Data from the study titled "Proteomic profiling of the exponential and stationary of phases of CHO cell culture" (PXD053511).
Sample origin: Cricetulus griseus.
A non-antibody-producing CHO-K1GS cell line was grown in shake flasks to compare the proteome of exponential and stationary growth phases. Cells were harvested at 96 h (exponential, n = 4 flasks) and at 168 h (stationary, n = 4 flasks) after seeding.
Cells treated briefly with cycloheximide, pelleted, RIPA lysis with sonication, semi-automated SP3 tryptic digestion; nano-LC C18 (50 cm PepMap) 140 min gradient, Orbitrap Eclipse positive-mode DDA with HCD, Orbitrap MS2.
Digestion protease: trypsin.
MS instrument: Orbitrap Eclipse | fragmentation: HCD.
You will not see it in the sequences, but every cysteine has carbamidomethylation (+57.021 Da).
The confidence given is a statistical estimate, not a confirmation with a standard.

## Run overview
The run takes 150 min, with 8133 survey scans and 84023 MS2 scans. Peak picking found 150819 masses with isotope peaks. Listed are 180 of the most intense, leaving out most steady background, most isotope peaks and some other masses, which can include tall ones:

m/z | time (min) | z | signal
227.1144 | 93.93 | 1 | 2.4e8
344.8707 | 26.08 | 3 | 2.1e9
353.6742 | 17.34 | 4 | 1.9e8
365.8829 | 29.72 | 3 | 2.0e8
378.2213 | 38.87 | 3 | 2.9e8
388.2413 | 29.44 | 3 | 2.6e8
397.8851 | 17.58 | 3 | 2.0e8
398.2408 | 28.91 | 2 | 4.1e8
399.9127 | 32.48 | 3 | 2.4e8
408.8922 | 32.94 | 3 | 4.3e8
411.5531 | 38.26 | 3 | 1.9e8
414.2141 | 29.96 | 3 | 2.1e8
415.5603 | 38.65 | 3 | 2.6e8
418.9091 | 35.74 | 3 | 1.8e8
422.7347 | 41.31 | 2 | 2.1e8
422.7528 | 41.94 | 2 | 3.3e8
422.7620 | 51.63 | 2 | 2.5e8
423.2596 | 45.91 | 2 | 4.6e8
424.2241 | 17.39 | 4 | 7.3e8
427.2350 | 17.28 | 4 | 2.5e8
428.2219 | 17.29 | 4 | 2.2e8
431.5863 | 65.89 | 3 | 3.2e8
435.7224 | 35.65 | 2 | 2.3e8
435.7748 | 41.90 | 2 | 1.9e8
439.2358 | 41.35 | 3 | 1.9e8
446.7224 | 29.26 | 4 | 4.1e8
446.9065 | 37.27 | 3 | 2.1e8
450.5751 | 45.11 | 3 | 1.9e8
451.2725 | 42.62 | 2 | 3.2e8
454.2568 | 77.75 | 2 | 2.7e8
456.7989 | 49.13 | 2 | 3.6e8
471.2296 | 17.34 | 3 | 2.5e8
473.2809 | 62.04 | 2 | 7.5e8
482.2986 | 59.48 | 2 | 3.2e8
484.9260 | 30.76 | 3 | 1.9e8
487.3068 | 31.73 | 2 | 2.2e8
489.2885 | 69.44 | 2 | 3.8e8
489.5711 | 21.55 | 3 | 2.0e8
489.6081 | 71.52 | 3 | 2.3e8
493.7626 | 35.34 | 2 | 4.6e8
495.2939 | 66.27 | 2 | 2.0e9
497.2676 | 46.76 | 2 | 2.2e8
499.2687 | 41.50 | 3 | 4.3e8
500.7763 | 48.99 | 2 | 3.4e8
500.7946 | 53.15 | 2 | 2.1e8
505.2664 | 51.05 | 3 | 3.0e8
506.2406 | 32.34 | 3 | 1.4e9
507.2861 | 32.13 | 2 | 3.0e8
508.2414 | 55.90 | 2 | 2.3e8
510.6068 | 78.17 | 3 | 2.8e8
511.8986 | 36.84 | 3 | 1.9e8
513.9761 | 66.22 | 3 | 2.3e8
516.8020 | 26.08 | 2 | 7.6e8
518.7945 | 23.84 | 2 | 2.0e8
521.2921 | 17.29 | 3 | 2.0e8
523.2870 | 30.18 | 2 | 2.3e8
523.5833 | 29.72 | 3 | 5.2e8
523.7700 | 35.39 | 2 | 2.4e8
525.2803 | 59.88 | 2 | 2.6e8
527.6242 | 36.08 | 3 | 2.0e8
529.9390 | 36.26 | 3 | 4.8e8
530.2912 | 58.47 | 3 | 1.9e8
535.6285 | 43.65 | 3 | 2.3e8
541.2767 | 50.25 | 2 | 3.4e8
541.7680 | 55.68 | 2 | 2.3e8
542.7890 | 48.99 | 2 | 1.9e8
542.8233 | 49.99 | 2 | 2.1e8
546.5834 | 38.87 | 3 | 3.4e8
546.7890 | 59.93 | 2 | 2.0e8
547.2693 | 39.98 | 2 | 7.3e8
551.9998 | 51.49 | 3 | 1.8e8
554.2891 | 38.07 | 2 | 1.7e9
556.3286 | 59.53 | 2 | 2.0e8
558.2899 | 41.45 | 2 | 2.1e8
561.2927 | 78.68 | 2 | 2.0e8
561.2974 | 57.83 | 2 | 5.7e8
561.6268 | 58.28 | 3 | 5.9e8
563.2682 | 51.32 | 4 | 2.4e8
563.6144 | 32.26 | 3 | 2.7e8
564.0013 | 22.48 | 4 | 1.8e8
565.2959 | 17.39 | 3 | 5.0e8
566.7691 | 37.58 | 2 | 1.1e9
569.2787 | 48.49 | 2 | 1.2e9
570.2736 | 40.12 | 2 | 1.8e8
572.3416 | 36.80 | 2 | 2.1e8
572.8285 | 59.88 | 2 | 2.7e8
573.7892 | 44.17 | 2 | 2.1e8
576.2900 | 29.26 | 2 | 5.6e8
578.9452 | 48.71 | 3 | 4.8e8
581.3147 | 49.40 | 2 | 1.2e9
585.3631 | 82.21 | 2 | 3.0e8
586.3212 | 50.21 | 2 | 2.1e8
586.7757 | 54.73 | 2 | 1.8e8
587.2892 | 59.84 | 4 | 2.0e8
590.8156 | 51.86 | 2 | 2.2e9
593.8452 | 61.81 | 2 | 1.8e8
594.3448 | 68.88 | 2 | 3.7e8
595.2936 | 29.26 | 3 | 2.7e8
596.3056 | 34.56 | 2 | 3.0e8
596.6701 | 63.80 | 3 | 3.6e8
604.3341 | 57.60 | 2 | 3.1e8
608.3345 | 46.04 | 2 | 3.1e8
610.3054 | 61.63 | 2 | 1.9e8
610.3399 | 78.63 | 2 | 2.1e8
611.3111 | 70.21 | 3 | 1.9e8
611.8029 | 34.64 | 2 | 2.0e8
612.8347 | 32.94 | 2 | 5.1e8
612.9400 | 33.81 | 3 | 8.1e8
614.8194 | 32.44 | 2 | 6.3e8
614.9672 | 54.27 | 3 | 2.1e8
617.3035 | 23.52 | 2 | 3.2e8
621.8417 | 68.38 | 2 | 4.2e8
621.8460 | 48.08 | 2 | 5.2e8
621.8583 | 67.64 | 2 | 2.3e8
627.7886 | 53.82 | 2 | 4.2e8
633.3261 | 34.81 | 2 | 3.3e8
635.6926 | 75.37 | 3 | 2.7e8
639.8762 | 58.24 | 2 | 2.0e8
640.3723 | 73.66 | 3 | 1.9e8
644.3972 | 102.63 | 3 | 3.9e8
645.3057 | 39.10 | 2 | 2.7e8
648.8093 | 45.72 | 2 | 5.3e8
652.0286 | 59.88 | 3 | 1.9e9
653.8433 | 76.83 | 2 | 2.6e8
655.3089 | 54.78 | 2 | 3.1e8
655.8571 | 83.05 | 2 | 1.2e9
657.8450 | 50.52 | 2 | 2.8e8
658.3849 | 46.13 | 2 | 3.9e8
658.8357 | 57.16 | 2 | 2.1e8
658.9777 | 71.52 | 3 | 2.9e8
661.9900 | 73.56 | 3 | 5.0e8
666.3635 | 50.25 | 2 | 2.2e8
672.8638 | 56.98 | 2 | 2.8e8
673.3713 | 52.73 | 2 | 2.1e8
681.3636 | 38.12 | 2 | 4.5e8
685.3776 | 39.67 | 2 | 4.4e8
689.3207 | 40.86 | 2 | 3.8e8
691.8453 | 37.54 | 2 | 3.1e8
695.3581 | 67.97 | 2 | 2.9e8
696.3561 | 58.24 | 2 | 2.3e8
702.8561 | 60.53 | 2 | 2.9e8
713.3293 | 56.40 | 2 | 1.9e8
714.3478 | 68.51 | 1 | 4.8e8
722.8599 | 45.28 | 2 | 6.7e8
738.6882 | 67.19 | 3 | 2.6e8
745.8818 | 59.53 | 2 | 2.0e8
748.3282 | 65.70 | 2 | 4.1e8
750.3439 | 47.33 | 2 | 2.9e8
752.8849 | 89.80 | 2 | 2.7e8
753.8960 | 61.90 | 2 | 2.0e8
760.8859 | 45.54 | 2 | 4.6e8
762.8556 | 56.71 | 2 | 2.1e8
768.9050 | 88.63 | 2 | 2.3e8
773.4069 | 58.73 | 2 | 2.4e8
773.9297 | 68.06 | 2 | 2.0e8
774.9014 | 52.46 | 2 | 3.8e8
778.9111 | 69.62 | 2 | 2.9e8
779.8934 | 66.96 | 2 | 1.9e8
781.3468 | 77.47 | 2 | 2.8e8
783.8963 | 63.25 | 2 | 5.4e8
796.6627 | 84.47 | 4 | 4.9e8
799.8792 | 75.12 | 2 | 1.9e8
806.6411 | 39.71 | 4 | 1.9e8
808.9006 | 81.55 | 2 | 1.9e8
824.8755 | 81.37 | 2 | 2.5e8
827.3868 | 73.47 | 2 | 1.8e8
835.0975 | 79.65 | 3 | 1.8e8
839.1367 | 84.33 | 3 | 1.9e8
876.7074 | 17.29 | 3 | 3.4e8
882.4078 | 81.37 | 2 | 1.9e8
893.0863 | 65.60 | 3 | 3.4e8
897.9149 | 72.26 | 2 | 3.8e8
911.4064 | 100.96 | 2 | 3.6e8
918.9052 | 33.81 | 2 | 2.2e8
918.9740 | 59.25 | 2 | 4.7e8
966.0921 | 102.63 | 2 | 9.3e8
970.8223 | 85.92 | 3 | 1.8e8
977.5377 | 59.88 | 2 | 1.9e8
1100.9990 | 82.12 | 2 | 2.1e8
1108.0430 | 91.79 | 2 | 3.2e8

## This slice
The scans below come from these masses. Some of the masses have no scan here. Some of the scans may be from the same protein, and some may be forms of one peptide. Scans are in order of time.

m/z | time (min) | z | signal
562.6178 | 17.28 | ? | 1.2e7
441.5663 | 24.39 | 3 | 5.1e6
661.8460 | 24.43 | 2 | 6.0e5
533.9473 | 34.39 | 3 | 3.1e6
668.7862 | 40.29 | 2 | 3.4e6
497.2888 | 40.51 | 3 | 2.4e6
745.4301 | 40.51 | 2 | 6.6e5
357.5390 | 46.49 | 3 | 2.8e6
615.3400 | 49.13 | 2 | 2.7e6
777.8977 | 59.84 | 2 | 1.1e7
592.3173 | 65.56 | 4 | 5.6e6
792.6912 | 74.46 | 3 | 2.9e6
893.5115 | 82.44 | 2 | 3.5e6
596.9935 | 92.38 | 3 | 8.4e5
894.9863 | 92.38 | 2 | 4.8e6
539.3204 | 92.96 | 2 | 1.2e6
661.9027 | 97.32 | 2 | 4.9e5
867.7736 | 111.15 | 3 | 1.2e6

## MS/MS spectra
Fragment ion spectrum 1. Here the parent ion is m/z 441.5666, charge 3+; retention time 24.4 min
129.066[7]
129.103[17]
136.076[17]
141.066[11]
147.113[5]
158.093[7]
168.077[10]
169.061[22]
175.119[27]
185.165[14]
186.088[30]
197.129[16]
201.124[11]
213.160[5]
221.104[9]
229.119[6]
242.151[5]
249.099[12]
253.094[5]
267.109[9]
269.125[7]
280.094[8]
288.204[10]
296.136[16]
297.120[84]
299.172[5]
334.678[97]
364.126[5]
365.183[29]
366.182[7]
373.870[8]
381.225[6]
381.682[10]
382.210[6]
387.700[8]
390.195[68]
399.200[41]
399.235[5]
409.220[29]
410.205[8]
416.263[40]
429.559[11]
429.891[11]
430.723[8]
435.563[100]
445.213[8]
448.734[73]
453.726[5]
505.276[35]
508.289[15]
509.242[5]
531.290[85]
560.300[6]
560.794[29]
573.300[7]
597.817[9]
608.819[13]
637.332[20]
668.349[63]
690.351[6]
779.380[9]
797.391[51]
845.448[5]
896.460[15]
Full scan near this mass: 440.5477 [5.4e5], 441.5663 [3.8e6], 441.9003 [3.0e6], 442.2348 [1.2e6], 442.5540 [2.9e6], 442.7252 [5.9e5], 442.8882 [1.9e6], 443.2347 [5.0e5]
Fragment ions:
158.093,a2
168.077,b2-H2O
169.061,b2-NH3
175.119,y1
185.165,int. LV-CO
186.088,b2
201.124,int. VE-CO
213.160,int. LV
229.119,int. VE
242.151,int. QL
249.099,int. EH-H2O
253.094,int. HD
267.109,int. EH
288.204,y2
296.136,b3-H2O
297.120,b3-NH3
299.172,int. GQL
334.678,y5^2+
387.700,b7-H2O^2+
390.195,y6-H2O^2+
399.200,y6^2+
399.235,y3-NH3
409.220,b4-H2O
410.205,b4-NH3
416.263,y3
435.563,p-H2O^3+
445.213,b8-H2O^2+
448.734,y7^2+
505.276,y8^2+
508.289,b5-H2O
509.242,b9-H2O^2+
531.290,y4
560.300,y9-H2O^2+
560.794,y9-NH3^2+
597.817,y10^2+
637.332,b6-H2O
668.349,y5
779.380,y6-H2O
797.391,y6
896.460,y7
Candidate peptides:
* QGQLVEHDQLR	99%
Protein: Antigen peptide transporter 2 (I79_013187, G3HQT1)

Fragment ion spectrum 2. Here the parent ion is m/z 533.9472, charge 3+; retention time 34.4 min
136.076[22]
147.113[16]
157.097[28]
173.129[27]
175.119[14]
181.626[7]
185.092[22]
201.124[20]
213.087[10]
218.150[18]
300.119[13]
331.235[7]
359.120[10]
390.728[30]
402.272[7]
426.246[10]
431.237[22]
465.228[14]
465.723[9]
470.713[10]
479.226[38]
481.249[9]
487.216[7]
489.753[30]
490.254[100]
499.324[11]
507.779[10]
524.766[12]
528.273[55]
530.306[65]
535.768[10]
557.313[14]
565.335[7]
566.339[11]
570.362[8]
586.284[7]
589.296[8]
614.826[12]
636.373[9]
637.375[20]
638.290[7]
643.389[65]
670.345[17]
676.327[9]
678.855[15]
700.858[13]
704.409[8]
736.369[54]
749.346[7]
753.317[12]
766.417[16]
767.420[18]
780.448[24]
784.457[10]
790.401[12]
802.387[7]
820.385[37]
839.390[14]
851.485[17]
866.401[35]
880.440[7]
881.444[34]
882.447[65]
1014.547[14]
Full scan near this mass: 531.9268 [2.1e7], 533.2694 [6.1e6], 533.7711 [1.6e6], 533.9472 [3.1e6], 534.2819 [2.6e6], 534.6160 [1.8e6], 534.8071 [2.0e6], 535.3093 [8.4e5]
Fragment ions:
136.076,imm Y
175.119,y1
359.120,int. DQD
390.728,y6^2+
426.246,y7^2+
431.237,y3
470.713,b8-NH3^2+
479.226,b8^2+
487.216,b4
507.779,y8^2+
528.273,p-NH3^3+
530.306,y4
535.768,b9^2+
557.313,y9^2+
586.284,b5
614.826,y10^2+
643.389,y5
670.345,y11-NH3^2+
678.855,y11^2+
736.369,y12^2+
749.346,b6
780.448,y6
820.385,b7
851.485,y7
1014.547,y8
Candidate peptides:
* KDQDVYAHLVQQR	99%
Protein: Antigen peptide transporter 2 (I79_013187, G3HQT1)
Looks chimeric with: SPDEAYAIAK (2+), giving y1 147.113, b2 185.092, y2 218.150, b3 300.119, y3 331.235, y4 402.272, y5 565.335, y6 636.373, y8 880.440

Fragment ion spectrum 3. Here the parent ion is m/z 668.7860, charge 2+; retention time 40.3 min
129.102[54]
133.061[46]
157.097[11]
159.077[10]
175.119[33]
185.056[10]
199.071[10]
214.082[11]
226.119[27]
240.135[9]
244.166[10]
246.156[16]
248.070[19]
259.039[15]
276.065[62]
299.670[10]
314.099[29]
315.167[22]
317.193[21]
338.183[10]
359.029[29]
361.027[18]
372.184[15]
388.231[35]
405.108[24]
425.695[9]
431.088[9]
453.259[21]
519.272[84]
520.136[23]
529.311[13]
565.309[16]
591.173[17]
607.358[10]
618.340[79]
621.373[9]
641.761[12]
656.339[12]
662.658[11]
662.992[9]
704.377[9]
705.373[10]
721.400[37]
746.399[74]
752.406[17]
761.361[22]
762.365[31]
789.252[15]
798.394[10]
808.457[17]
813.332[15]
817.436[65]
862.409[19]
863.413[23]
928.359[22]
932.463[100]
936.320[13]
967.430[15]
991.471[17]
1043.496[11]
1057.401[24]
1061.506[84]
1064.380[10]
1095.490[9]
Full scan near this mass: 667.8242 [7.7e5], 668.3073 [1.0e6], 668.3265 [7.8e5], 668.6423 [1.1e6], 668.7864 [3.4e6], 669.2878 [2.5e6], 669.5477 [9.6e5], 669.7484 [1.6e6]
Fragment ions:
175.119,y1
246.156,y2
248.070,a2
276.065,b2
317.193,y3
388.231,y4
405.108,b3
519.272,y5
520.136,b4
591.173,b5
618.340,y6
746.399,y7
817.436,y8
932.463,y9
1043.496,y10-H2O
1061.506,y10
Candidate peptides:
* DCEDAQVMAAAR	99%
Protein: Antigen peptide transporter 2 (I79_013187, G3HQT1)

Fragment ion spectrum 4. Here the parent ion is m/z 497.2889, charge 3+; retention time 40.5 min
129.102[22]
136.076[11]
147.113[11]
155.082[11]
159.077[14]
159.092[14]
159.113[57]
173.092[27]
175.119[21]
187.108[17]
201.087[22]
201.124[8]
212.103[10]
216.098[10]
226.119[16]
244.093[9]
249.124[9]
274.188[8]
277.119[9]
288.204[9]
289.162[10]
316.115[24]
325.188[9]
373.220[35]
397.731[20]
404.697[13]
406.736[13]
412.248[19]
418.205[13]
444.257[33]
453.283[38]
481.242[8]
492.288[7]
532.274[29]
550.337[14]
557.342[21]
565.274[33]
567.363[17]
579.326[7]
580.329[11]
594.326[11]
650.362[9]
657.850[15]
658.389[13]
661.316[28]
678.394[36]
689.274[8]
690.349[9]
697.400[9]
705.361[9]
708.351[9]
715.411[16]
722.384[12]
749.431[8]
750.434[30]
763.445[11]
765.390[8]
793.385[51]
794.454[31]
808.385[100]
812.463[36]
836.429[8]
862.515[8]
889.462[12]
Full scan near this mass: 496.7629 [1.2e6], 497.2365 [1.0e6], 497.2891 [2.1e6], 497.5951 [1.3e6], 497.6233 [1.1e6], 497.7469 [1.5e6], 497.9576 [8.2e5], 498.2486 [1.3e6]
Fragment ions:
175.119,y1
325.188,int. PNL
373.220,y3
397.731,y8-H2O^2+
406.736,y8^2+
444.257,y4
453.283,b4
481.242,int. PQPGT
550.337,b5
557.342,y5
594.326,int. PQPGTL
658.389,y6
678.394,b6
697.400,y7-H2O
715.411,y7
794.454,y8-H2O
812.463,y8
Candidate peptides:
* KPNLPQPGTLAPTR	99%
Protein: Antigen peptide transporter 2 (I79_013187, G3HQT1)

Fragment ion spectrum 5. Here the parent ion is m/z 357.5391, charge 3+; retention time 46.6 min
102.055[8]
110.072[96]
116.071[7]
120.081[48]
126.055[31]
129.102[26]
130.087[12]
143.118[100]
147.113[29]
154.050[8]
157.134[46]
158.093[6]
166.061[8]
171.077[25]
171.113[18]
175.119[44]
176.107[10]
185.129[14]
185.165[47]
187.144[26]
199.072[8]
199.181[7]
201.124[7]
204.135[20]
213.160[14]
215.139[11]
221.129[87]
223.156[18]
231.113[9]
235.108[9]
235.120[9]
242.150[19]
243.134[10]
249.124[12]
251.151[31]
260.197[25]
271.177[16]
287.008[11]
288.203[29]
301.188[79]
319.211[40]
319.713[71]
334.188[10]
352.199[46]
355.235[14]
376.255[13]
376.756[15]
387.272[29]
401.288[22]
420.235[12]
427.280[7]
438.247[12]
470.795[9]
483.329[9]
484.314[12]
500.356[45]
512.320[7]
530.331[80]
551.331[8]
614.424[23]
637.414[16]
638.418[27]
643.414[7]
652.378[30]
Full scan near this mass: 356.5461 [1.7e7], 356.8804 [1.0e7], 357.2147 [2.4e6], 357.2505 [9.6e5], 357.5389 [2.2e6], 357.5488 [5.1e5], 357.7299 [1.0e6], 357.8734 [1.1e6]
Fragment ions:
110.072,imm H
120.081,imm F
129.102,y1-H2O
130.087,y1-NH3
143.118,a2
147.113,y1
171.113,b2
204.135,y2
301.188,y3
334.188,int. TLH-H2O
352.199,int. TLH
420.235,y4-H2O
438.247,y4
551.331,y5
652.378,y6
Candidate peptides:
* GLTFTLHPGK	99%
Protein: Antigen peptide transporter 2 (I79_013187, G3HQT1)

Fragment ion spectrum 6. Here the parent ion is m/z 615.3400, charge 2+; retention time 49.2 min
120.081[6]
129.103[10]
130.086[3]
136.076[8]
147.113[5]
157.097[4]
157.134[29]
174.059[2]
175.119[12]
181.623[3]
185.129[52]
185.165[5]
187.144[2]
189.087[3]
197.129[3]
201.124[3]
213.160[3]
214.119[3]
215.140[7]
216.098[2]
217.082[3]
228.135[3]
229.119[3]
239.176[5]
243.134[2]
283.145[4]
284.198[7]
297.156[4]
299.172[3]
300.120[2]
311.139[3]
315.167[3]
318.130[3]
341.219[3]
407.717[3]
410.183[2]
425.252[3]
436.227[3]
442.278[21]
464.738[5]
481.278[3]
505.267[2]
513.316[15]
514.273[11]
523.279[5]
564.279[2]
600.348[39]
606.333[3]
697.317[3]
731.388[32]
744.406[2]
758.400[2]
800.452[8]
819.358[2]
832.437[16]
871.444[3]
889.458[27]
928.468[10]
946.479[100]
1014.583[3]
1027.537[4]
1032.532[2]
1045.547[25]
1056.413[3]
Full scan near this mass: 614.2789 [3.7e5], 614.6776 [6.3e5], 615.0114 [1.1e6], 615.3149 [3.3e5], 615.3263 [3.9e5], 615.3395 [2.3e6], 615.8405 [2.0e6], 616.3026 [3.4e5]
Fragment ions:
129.103,int. VG-CO
157.097,int. VG
157.134,a2
175.119,y1
185.129,b2
185.165,int. LV-CO
213.160,int. LV
214.119,int. VGG
216.098,int. GGT
284.198,b3
315.167,int. VGGT
341.219,b4
407.717,y8-H2O^2+
425.252,y4-NH3
436.227,y9-H2O^2+
442.278,y4
464.738,y10-H2O^2+
481.278,b6-H2O
513.316,y5
514.273,y11-H2O^2+
523.279,y11^2+
600.348,y6
606.333,p-H2O^2+
731.388,y7
832.437,y8
871.444,y9-H2O
889.458,y9
928.468,y10-H2O
946.479,y10
1027.537,y11-H2O
1045.547,y11
Candidate peptides:
* ALVGGTMSAPAVR	99%
Protein: Antigen peptide transporter 2 (I79_013187, G3HQT1)

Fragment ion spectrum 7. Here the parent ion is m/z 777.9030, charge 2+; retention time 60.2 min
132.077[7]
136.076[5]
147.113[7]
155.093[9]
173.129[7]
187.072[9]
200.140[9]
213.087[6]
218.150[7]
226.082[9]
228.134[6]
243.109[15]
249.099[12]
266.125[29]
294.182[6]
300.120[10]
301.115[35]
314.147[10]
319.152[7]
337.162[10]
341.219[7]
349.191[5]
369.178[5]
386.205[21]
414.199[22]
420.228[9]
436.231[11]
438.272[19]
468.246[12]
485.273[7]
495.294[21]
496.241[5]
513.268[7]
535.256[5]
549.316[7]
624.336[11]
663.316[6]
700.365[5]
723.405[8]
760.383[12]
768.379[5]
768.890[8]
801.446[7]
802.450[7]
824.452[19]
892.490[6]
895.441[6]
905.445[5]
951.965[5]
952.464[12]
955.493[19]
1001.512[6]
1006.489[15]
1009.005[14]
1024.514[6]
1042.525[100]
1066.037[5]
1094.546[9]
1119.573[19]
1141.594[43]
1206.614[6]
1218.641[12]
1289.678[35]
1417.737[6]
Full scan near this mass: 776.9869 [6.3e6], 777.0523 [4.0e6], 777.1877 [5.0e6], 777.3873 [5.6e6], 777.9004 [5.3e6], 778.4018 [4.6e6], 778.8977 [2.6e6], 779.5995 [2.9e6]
Fragment ions:
147.113,y1
200.140,y2-H2O
218.150,y2
249.099,b2-NH3
266.125,b2
319.152,b3-H2O
337.162,b3
349.191,y3
420.228,y4
436.231,b4
535.256,y5
549.316,b5
663.316,y6
700.365,y13-H2O^2+
768.890,p-H2O^2+
892.490,b8
905.445,y8
1006.489,y9
1119.573,y10
1206.614,b11
1218.641,y11
1289.678,y12
1417.737,y13
Candidate peptides:
* HQAVLTEIQDAMAK	99%
Protein: Antigen peptide transporter 2 (I79_013187, G3HQT1)

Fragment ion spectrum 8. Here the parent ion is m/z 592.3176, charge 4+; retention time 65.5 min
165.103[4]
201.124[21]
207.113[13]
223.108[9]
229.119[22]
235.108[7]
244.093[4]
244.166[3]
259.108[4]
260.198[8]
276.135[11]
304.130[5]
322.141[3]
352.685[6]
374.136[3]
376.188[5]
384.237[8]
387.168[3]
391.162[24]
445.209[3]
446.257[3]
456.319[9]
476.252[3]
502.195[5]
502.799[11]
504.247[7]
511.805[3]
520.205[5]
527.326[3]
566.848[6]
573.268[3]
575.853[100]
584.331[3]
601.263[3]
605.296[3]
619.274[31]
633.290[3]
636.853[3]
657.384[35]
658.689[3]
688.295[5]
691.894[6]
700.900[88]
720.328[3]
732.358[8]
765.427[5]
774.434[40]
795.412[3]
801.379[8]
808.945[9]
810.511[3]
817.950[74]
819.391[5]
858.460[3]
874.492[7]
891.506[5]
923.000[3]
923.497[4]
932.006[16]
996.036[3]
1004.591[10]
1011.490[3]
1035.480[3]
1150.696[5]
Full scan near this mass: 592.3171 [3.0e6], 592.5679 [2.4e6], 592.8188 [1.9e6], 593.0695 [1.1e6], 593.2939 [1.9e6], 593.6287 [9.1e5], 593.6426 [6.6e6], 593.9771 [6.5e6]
Fragment ions:
201.124,a2
207.113,int. SF-CO
229.119,b2
235.108,int. SF
244.093,int. QD
260.198,y2
276.135,int. FQ
304.130,int. SFS-H2O
322.141,int. SFS
376.188,b3
384.237,y10^3+
391.162,int. FQD
456.319,y4
476.252,a4
504.247,b4
520.205,int. EFQD
527.326,y9^2+
566.848,y10-H2O^2+
575.853,y10^2+
601.263,b5-H2O
619.274,b5
657.384,y11^2+
691.894,y12-H2O^2+
700.900,y12^2+
732.358,b6
765.427,y13-H2O^2+
774.434,y13^2+
801.379,b7-H2O
808.945,y14-H2O^2+
810.511,y7
817.950,y14^2+
819.391,b7
874.492,y15^2+
923.000,y16-H2O^2+
923.497,y16-NH3^2+
932.006,y16^2+
996.036,y17^2+
1035.480,b9-H2O
1150.696,y10
Candidate peptides:
* VEFQDISFSYPSRPEKPVLK	99%
Protein: Antigen peptide transporter 2 (I79_013187, G3HQT1)

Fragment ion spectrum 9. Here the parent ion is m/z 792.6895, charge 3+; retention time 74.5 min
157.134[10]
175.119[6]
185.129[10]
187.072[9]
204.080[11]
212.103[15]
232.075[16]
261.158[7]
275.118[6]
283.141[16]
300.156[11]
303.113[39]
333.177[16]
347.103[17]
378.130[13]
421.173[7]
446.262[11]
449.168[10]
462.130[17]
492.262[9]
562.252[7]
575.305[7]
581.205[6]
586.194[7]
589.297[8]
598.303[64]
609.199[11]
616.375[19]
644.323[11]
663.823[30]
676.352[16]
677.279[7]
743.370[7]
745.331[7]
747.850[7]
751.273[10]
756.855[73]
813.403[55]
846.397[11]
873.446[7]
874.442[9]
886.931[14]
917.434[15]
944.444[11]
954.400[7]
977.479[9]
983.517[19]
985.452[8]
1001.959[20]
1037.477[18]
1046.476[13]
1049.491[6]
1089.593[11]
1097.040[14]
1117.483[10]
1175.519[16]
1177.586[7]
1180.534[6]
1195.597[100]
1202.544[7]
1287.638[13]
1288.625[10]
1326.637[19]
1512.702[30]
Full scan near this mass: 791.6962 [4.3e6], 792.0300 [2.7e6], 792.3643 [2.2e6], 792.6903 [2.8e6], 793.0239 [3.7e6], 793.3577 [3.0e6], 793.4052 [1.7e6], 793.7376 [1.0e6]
Fragment ions:
187.072,int. AD
204.080,int. AC-CO
232.075,int. AC
275.118,a3
300.156,int. IGE
303.113,b3
333.177,y3
347.103,int. CAD
378.130,int. DDF
446.262,y4
449.168,int. ADDF
462.130,int. CADD
492.262,y9^2+
575.305,y5
586.194,b6-H2O
589.297,y11-H2O^2+
598.303,y11^2+
663.823,y12^2+
676.352,y6
745.331,y20^3+
747.850,y14-H2O^2+
751.273,b7
756.855,y14^2+
886.931,y16^2+
944.444,y17^2+
983.517,y9
1001.959,y18^2+
1037.477,y19^2+
1117.483,y20^2+
1177.586,y11-H2O
1195.597,y11
1326.637,y12
1512.702,y14
Candidate peptides:
* AACADDFIGEMPDGIHTEIGEK	99%
Protein: Antigen peptide transporter 2 (I79_013187, G3HQT1)
Looks chimeric with: LASYLDKVQALEEANNDLENK (3+), giving b2 185.129, y2 261.158, y7 846.397, y8 917.434, y9 1046.476, b10 1089.593, y10 1175.519

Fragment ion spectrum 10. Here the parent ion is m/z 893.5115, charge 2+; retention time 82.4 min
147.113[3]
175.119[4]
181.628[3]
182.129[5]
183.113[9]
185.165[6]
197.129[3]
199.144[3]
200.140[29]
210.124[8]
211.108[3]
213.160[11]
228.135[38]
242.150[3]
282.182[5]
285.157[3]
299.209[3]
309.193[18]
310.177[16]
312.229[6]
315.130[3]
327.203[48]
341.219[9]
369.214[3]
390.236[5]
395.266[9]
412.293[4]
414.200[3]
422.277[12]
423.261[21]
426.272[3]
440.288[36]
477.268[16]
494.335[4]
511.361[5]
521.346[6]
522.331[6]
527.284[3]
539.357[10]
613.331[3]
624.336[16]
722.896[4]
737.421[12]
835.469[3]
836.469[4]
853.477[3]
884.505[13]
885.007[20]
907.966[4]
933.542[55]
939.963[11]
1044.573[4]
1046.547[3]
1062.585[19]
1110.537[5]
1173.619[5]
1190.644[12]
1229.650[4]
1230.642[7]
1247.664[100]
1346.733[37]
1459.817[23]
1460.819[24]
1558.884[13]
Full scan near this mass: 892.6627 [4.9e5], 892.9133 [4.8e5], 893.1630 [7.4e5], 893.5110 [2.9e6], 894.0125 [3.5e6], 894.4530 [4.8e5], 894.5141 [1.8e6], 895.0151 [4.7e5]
Fragment ions:
147.113,y1
185.165,int. VL-CO
197.129,int. PV
199.144,int. VV
200.140,a2
210.124,b2-H2O
211.108,b2-NH3
213.160,int. VL
228.135,b2
285.157,int. VGQ
299.209,a3
309.193,b3-H2O
310.177,b3-NH3
312.229,int. VVL
315.130,int. GQE
327.203,b3
390.236,y4
412.293,a4
414.200,int. VGQE
422.277,b4-H2O
423.261,b4-NH3
440.288,b4
477.268,y5
511.361,a5
521.346,b5-H2O
522.331,b5-NH3
539.357,b5
624.336,y6
737.421,y7
835.469,b8-H2O
853.477,b8
884.505,p-H2O^2+
885.007,p-H2O^2+ iso1
933.542,y9
1044.573,y10-H2O
1062.585,y10
1173.619,y11-NH3
1190.644,y11
1229.650,y12-H2O
1230.642,y12-NH3
1247.664,y12
1346.733,y13
1459.817,y14
1460.819,y14 iso1
1558.884,y15
Candidate peptides:
* QVVLVGQEPVLFSGSVK	99%
Protein: Antigen peptide transporter 2 (I79_013187, G3HQT1)

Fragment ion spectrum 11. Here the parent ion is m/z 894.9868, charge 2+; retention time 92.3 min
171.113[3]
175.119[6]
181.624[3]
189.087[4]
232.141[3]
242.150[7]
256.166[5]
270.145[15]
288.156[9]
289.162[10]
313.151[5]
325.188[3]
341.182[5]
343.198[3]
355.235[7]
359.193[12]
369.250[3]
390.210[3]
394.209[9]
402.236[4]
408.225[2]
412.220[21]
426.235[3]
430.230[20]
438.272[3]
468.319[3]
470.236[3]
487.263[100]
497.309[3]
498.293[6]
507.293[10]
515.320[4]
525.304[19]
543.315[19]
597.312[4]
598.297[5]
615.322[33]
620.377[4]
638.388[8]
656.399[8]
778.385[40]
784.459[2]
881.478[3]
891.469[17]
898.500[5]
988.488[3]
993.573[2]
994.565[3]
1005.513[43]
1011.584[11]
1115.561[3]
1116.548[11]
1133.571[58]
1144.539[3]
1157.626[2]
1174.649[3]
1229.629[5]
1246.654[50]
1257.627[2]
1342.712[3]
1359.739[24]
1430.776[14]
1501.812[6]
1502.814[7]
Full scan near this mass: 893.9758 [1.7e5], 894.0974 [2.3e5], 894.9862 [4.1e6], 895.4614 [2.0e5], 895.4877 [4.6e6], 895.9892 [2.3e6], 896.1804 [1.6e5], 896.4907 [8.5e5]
Fragment ions:
171.113,int. VA
175.119,y1
189.087,b2
232.141,y2
242.150,int. LQ
256.166,int. AAL
270.145,b3-H2O
288.156,b3
289.162,y3
313.151,int. PTGG
341.182,b4-H2O
343.198,int. TVAA
355.235,int. LLQ
359.193,b4
369.250,int. AALL
390.210,y4
402.236,a5
412.220,b5-H2O
430.230,b5
470.236,y5-NH3
487.263,y5
515.320,a6
525.304,b6-H2O
543.315,b6
597.312,y6-H2O
598.297,y6-NH3
615.322,y6
638.388,b7-H2O
656.399,b7
778.385,y7
784.459,b8
881.478,b9-NH3
891.469,y8
898.500,b9
988.488,y9-NH3
993.573,b10-H2O
994.565,b10-NH3
1005.513,y9
1011.584,b10
1115.561,y10-H2O
1116.548,y10-NH3
1133.571,y10
1157.626,b11-NH3
1174.649,b11
1229.629,y11-NH3
1246.654,y11
1342.712,y12-NH3
1359.739,y12
1430.776,y13
1501.812,y14
1502.814,y14 iso1
Candidate peptides:
* STVAALLQNLYQPTGGR	99%
Protein: Antigen peptide transporter 2 (I79_013187, G3HQT1)

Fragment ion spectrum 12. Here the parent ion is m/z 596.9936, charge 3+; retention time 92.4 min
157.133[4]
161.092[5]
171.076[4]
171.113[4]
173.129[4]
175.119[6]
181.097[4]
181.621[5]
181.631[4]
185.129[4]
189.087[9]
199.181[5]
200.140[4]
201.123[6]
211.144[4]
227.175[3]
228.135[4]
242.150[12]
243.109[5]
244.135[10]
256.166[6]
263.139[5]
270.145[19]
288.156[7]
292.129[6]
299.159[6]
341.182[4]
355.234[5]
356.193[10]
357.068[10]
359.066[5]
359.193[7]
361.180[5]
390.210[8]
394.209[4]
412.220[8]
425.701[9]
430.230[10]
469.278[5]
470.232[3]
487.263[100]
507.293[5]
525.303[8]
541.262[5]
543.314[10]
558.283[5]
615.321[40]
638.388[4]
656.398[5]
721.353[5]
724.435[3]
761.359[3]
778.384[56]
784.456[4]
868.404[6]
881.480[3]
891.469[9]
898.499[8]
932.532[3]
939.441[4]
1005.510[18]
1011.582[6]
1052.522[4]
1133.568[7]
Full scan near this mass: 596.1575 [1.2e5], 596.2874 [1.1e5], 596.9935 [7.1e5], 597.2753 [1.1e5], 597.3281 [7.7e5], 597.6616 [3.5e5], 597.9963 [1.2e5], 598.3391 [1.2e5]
The same neutral mass as scan 11, at another charge and at about the same time. The peaks in common include scan 11's y1, y4, y5, y6, y7, y8, y9 and y10.
Fragment ions:
157.133,int. AL-CO
161.092,a2
171.076,b2-H2O
171.113,int. VA
173.129,int. TV-CO
175.119,y1
185.129,int. AL
189.087,b2
199.181,int. LL-CO
200.140,int. NL-CO
201.123,int. TV
227.175,int. LL
228.135,int. NL
242.150,int. LQ
243.109,int. QN
244.135,y5^2+
256.166,int. AAL
270.145,b3-H2O
288.156,b3
292.129,int. YQ
299.159,y6-H2O^2+
341.182,b4-H2O
355.234,int. LLQ
356.193,int. LQN
359.193,b4
390.210,y4
412.220,b5-H2O
430.230,b5
469.278,int. LLQN
470.232,y5-NH3
487.263,y5
525.303,b6-H2O
543.314,b6
558.283,y10-H2O^2+
615.321,y6
638.388,b7-H2O
656.398,b7
761.359,y7-NH3
778.384,y7
784.456,b8
881.480,b9-NH3
891.469,y8
898.499,b9
1005.510,y9
1011.582,b10
1133.568,y10
Candidate peptides:
* STVAALLQNLYQPTGGR	99%
Protein: Antigen peptide transporter 2 (I79_013187, G3HQT1)

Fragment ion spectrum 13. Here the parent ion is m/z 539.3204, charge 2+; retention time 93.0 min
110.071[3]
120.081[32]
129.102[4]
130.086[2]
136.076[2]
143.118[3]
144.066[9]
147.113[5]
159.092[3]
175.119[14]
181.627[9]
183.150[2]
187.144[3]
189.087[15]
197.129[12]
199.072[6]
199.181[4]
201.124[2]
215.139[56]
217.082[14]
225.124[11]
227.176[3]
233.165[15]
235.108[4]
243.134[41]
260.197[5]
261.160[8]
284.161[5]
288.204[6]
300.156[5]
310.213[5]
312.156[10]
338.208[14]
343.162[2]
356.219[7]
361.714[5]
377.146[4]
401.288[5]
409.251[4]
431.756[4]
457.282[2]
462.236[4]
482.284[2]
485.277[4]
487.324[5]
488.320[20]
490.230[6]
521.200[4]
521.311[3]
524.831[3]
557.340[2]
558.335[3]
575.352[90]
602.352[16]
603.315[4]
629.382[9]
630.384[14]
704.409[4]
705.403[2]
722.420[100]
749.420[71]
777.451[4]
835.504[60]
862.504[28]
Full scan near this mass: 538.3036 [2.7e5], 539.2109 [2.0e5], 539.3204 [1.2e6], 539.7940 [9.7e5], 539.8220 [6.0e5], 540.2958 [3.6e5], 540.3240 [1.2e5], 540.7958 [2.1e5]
Fragment ions:
120.081,imm F
175.119,y1
199.181,int. LL-CO
201.124,int. SL
215.139,a2
225.124,b2-H2O
227.176,int. LL
233.165,int. LF-CO
235.108,int. FS
243.134,b2
261.160,int. LF
288.204,y2
338.208,b3-H2O
356.219,b3
361.714,y6^2+
401.288,y3
409.251,y7-H2O^2+
485.277,b4-H2O
488.320,y4
557.340,y5-H2O
575.352,y5
704.409,y6-H2O
722.420,y6
835.504,y7
Candidate peptides:
* ELLFSSLLR	99%
Protein: Antigen peptide transporter 2 (I79_013187, G3HQT1)
Looks chimeric with: DTIFDNILK (2+), giving y1 147.113, b2 217.082, y2 260.197, y4 487.324, y5 602.352, y6 749.420, y7 862.504

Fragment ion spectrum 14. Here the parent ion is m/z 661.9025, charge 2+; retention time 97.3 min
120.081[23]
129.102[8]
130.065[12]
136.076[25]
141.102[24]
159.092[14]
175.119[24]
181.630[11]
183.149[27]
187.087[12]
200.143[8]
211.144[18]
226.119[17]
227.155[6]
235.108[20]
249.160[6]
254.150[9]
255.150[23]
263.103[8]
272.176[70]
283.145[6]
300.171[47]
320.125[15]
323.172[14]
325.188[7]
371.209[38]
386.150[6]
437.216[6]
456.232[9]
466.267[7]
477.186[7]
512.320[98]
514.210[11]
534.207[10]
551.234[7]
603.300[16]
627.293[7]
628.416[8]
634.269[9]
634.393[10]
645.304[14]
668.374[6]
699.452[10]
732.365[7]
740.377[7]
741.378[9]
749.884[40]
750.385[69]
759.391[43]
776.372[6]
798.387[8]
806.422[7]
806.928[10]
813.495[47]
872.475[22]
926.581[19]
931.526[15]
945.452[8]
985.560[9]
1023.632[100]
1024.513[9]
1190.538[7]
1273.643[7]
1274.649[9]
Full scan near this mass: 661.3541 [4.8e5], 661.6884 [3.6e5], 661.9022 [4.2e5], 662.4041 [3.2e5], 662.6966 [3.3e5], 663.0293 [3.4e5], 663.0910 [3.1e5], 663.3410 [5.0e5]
Fragment ions:
159.092,imm W
175.119,y1
272.176,a2
300.171,b2
325.188,int. PLN
512.320,y9^2+
628.416,y5
699.452,y6
813.495,y7
926.581,y8
1023.632,y9
Candidate peptides:
* WLPLNANILLR	99%
Protein: Antigen peptide transporter 2 (I79_013187, G3HQT1)
Looks chimeric with: LWALPQCQLLGVFSGHR (3+), giving b3 371.209, y4 456.232, y5 603.300, y7 759.391, y8 872.475, y9 985.560, y11 1273.643

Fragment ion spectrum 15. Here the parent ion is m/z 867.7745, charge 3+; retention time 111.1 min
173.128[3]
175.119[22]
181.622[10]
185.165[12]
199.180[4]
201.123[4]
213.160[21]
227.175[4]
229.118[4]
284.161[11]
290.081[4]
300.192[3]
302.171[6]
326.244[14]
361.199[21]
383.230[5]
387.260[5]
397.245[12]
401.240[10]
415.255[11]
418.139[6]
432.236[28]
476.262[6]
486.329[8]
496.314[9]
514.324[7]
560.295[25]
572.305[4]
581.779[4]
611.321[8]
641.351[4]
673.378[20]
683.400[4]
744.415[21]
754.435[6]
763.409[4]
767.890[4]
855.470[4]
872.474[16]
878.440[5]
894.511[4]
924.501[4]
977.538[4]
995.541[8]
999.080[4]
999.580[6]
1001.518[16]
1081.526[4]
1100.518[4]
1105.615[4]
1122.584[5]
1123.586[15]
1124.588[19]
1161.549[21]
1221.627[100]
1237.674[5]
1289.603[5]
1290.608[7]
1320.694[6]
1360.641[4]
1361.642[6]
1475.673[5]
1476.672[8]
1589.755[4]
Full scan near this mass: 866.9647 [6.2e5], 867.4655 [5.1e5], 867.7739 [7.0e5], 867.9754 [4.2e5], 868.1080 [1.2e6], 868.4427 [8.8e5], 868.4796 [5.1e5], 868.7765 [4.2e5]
Fragment ions:
175.119,y1
185.165,a2
199.180,int. LI-CO
201.123,int. LD-CO
213.160,b2
227.175,int. LI
229.118,int. LD
290.081,int. CE
326.244,b3
361.199,y2
418.139,int. QCE
432.236,y3
560.295,y4
673.378,y5
683.400,b6
744.415,y6
754.435,b7
872.474,y7
924.501,b9-H2O
995.541,b10-H2O
1001.518,y8
1161.549,y9
1289.603,y10
1290.608,y10 iso1
1360.641,y11
1361.642,y11 iso1
1475.673,y12
1476.672,y12 iso1
Candidate peptides:
* VLILDEATSALDAQCEQALQAWR	99%
Protein: Antigen peptide transporter 2 (I79_013187, G3HQT1)
Looks chimeric with: LTSLVPFVDAFQLER (2+), giving b3 302.171, b4 415.255, b5 514.324, y6 763.409, y7 878.440, y10 1221.627, y11 1320.694

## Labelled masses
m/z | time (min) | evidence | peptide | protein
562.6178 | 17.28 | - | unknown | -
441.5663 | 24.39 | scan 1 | QGQLVEHDQLR | Antigen peptide transporter 2 (G3HQT1)
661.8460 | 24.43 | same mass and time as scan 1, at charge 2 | QGQLVEHDQLR | Antigen peptide transporter 2 (G3HQT1)
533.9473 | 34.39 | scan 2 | KDQDVYAHLVQQR | Antigen peptide transporter 2 (G3HQT1)
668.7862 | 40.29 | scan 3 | DCEDAQVMAAAR | Antigen peptide transporter 2 (G3HQT1)
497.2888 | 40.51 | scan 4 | KPNLPQPGTLAPTR | Antigen peptide transporter 2 (G3HQT1)
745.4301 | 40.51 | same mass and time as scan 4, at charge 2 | KPNLPQPGTLAPTR | Antigen peptide transporter 2 (G3HQT1)
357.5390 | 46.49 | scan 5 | GLTFTLHPGK | Antigen peptide transporter 2 (G3HQT1)
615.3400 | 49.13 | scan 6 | ALVGGTMSAPAVR | Antigen peptide transporter 2 (G3HQT1)
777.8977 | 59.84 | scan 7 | HQAVLTEIQDAMAK | Antigen peptide transporter 2 (G3HQT1)
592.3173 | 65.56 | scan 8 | VEFQDISFSYPSRPEKPVLK | Antigen peptide transporter 2 (G3HQT1)
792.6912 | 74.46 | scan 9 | AACADDFIGEMPDGIHTEIGEK | Antigen peptide transporter 2 (G3HQT1)
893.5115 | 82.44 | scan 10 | QVVLVGQEPVLFSGSVK | Antigen peptide transporter 2 (G3HQT1)
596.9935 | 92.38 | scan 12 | STVAALLQNLYQPTGGR | Antigen peptide transporter 2 (G3HQT1)
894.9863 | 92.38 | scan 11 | STVAALLQNLYQPTGGR | Antigen peptide transporter 2 (G3HQT1)
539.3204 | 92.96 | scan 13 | ELLFSSLLR | Antigen peptide transporter 2 (G3HQT1)
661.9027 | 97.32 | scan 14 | WLPLNANILLR | Antigen peptide transporter 2 (G3HQT1)
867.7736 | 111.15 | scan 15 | VLILDEATSALDAQCEQALQAWR | Antigen peptide transporter 2 (G3HQT1)

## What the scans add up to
- Scans 1, 2, 3, 4, 5, 6, 7, 8, 9, 10, 11, 12, 13, 14 and 15: 14 peptides of Antigen peptide transporter 2 (I79_013187, G3HQT1). These scans cover residues 81-93, 227-235, 263-273, 314-327, 450-463, 468-497, 510-526, 545-561, 570-603, 627-649 and 677-700 of its 703 residues.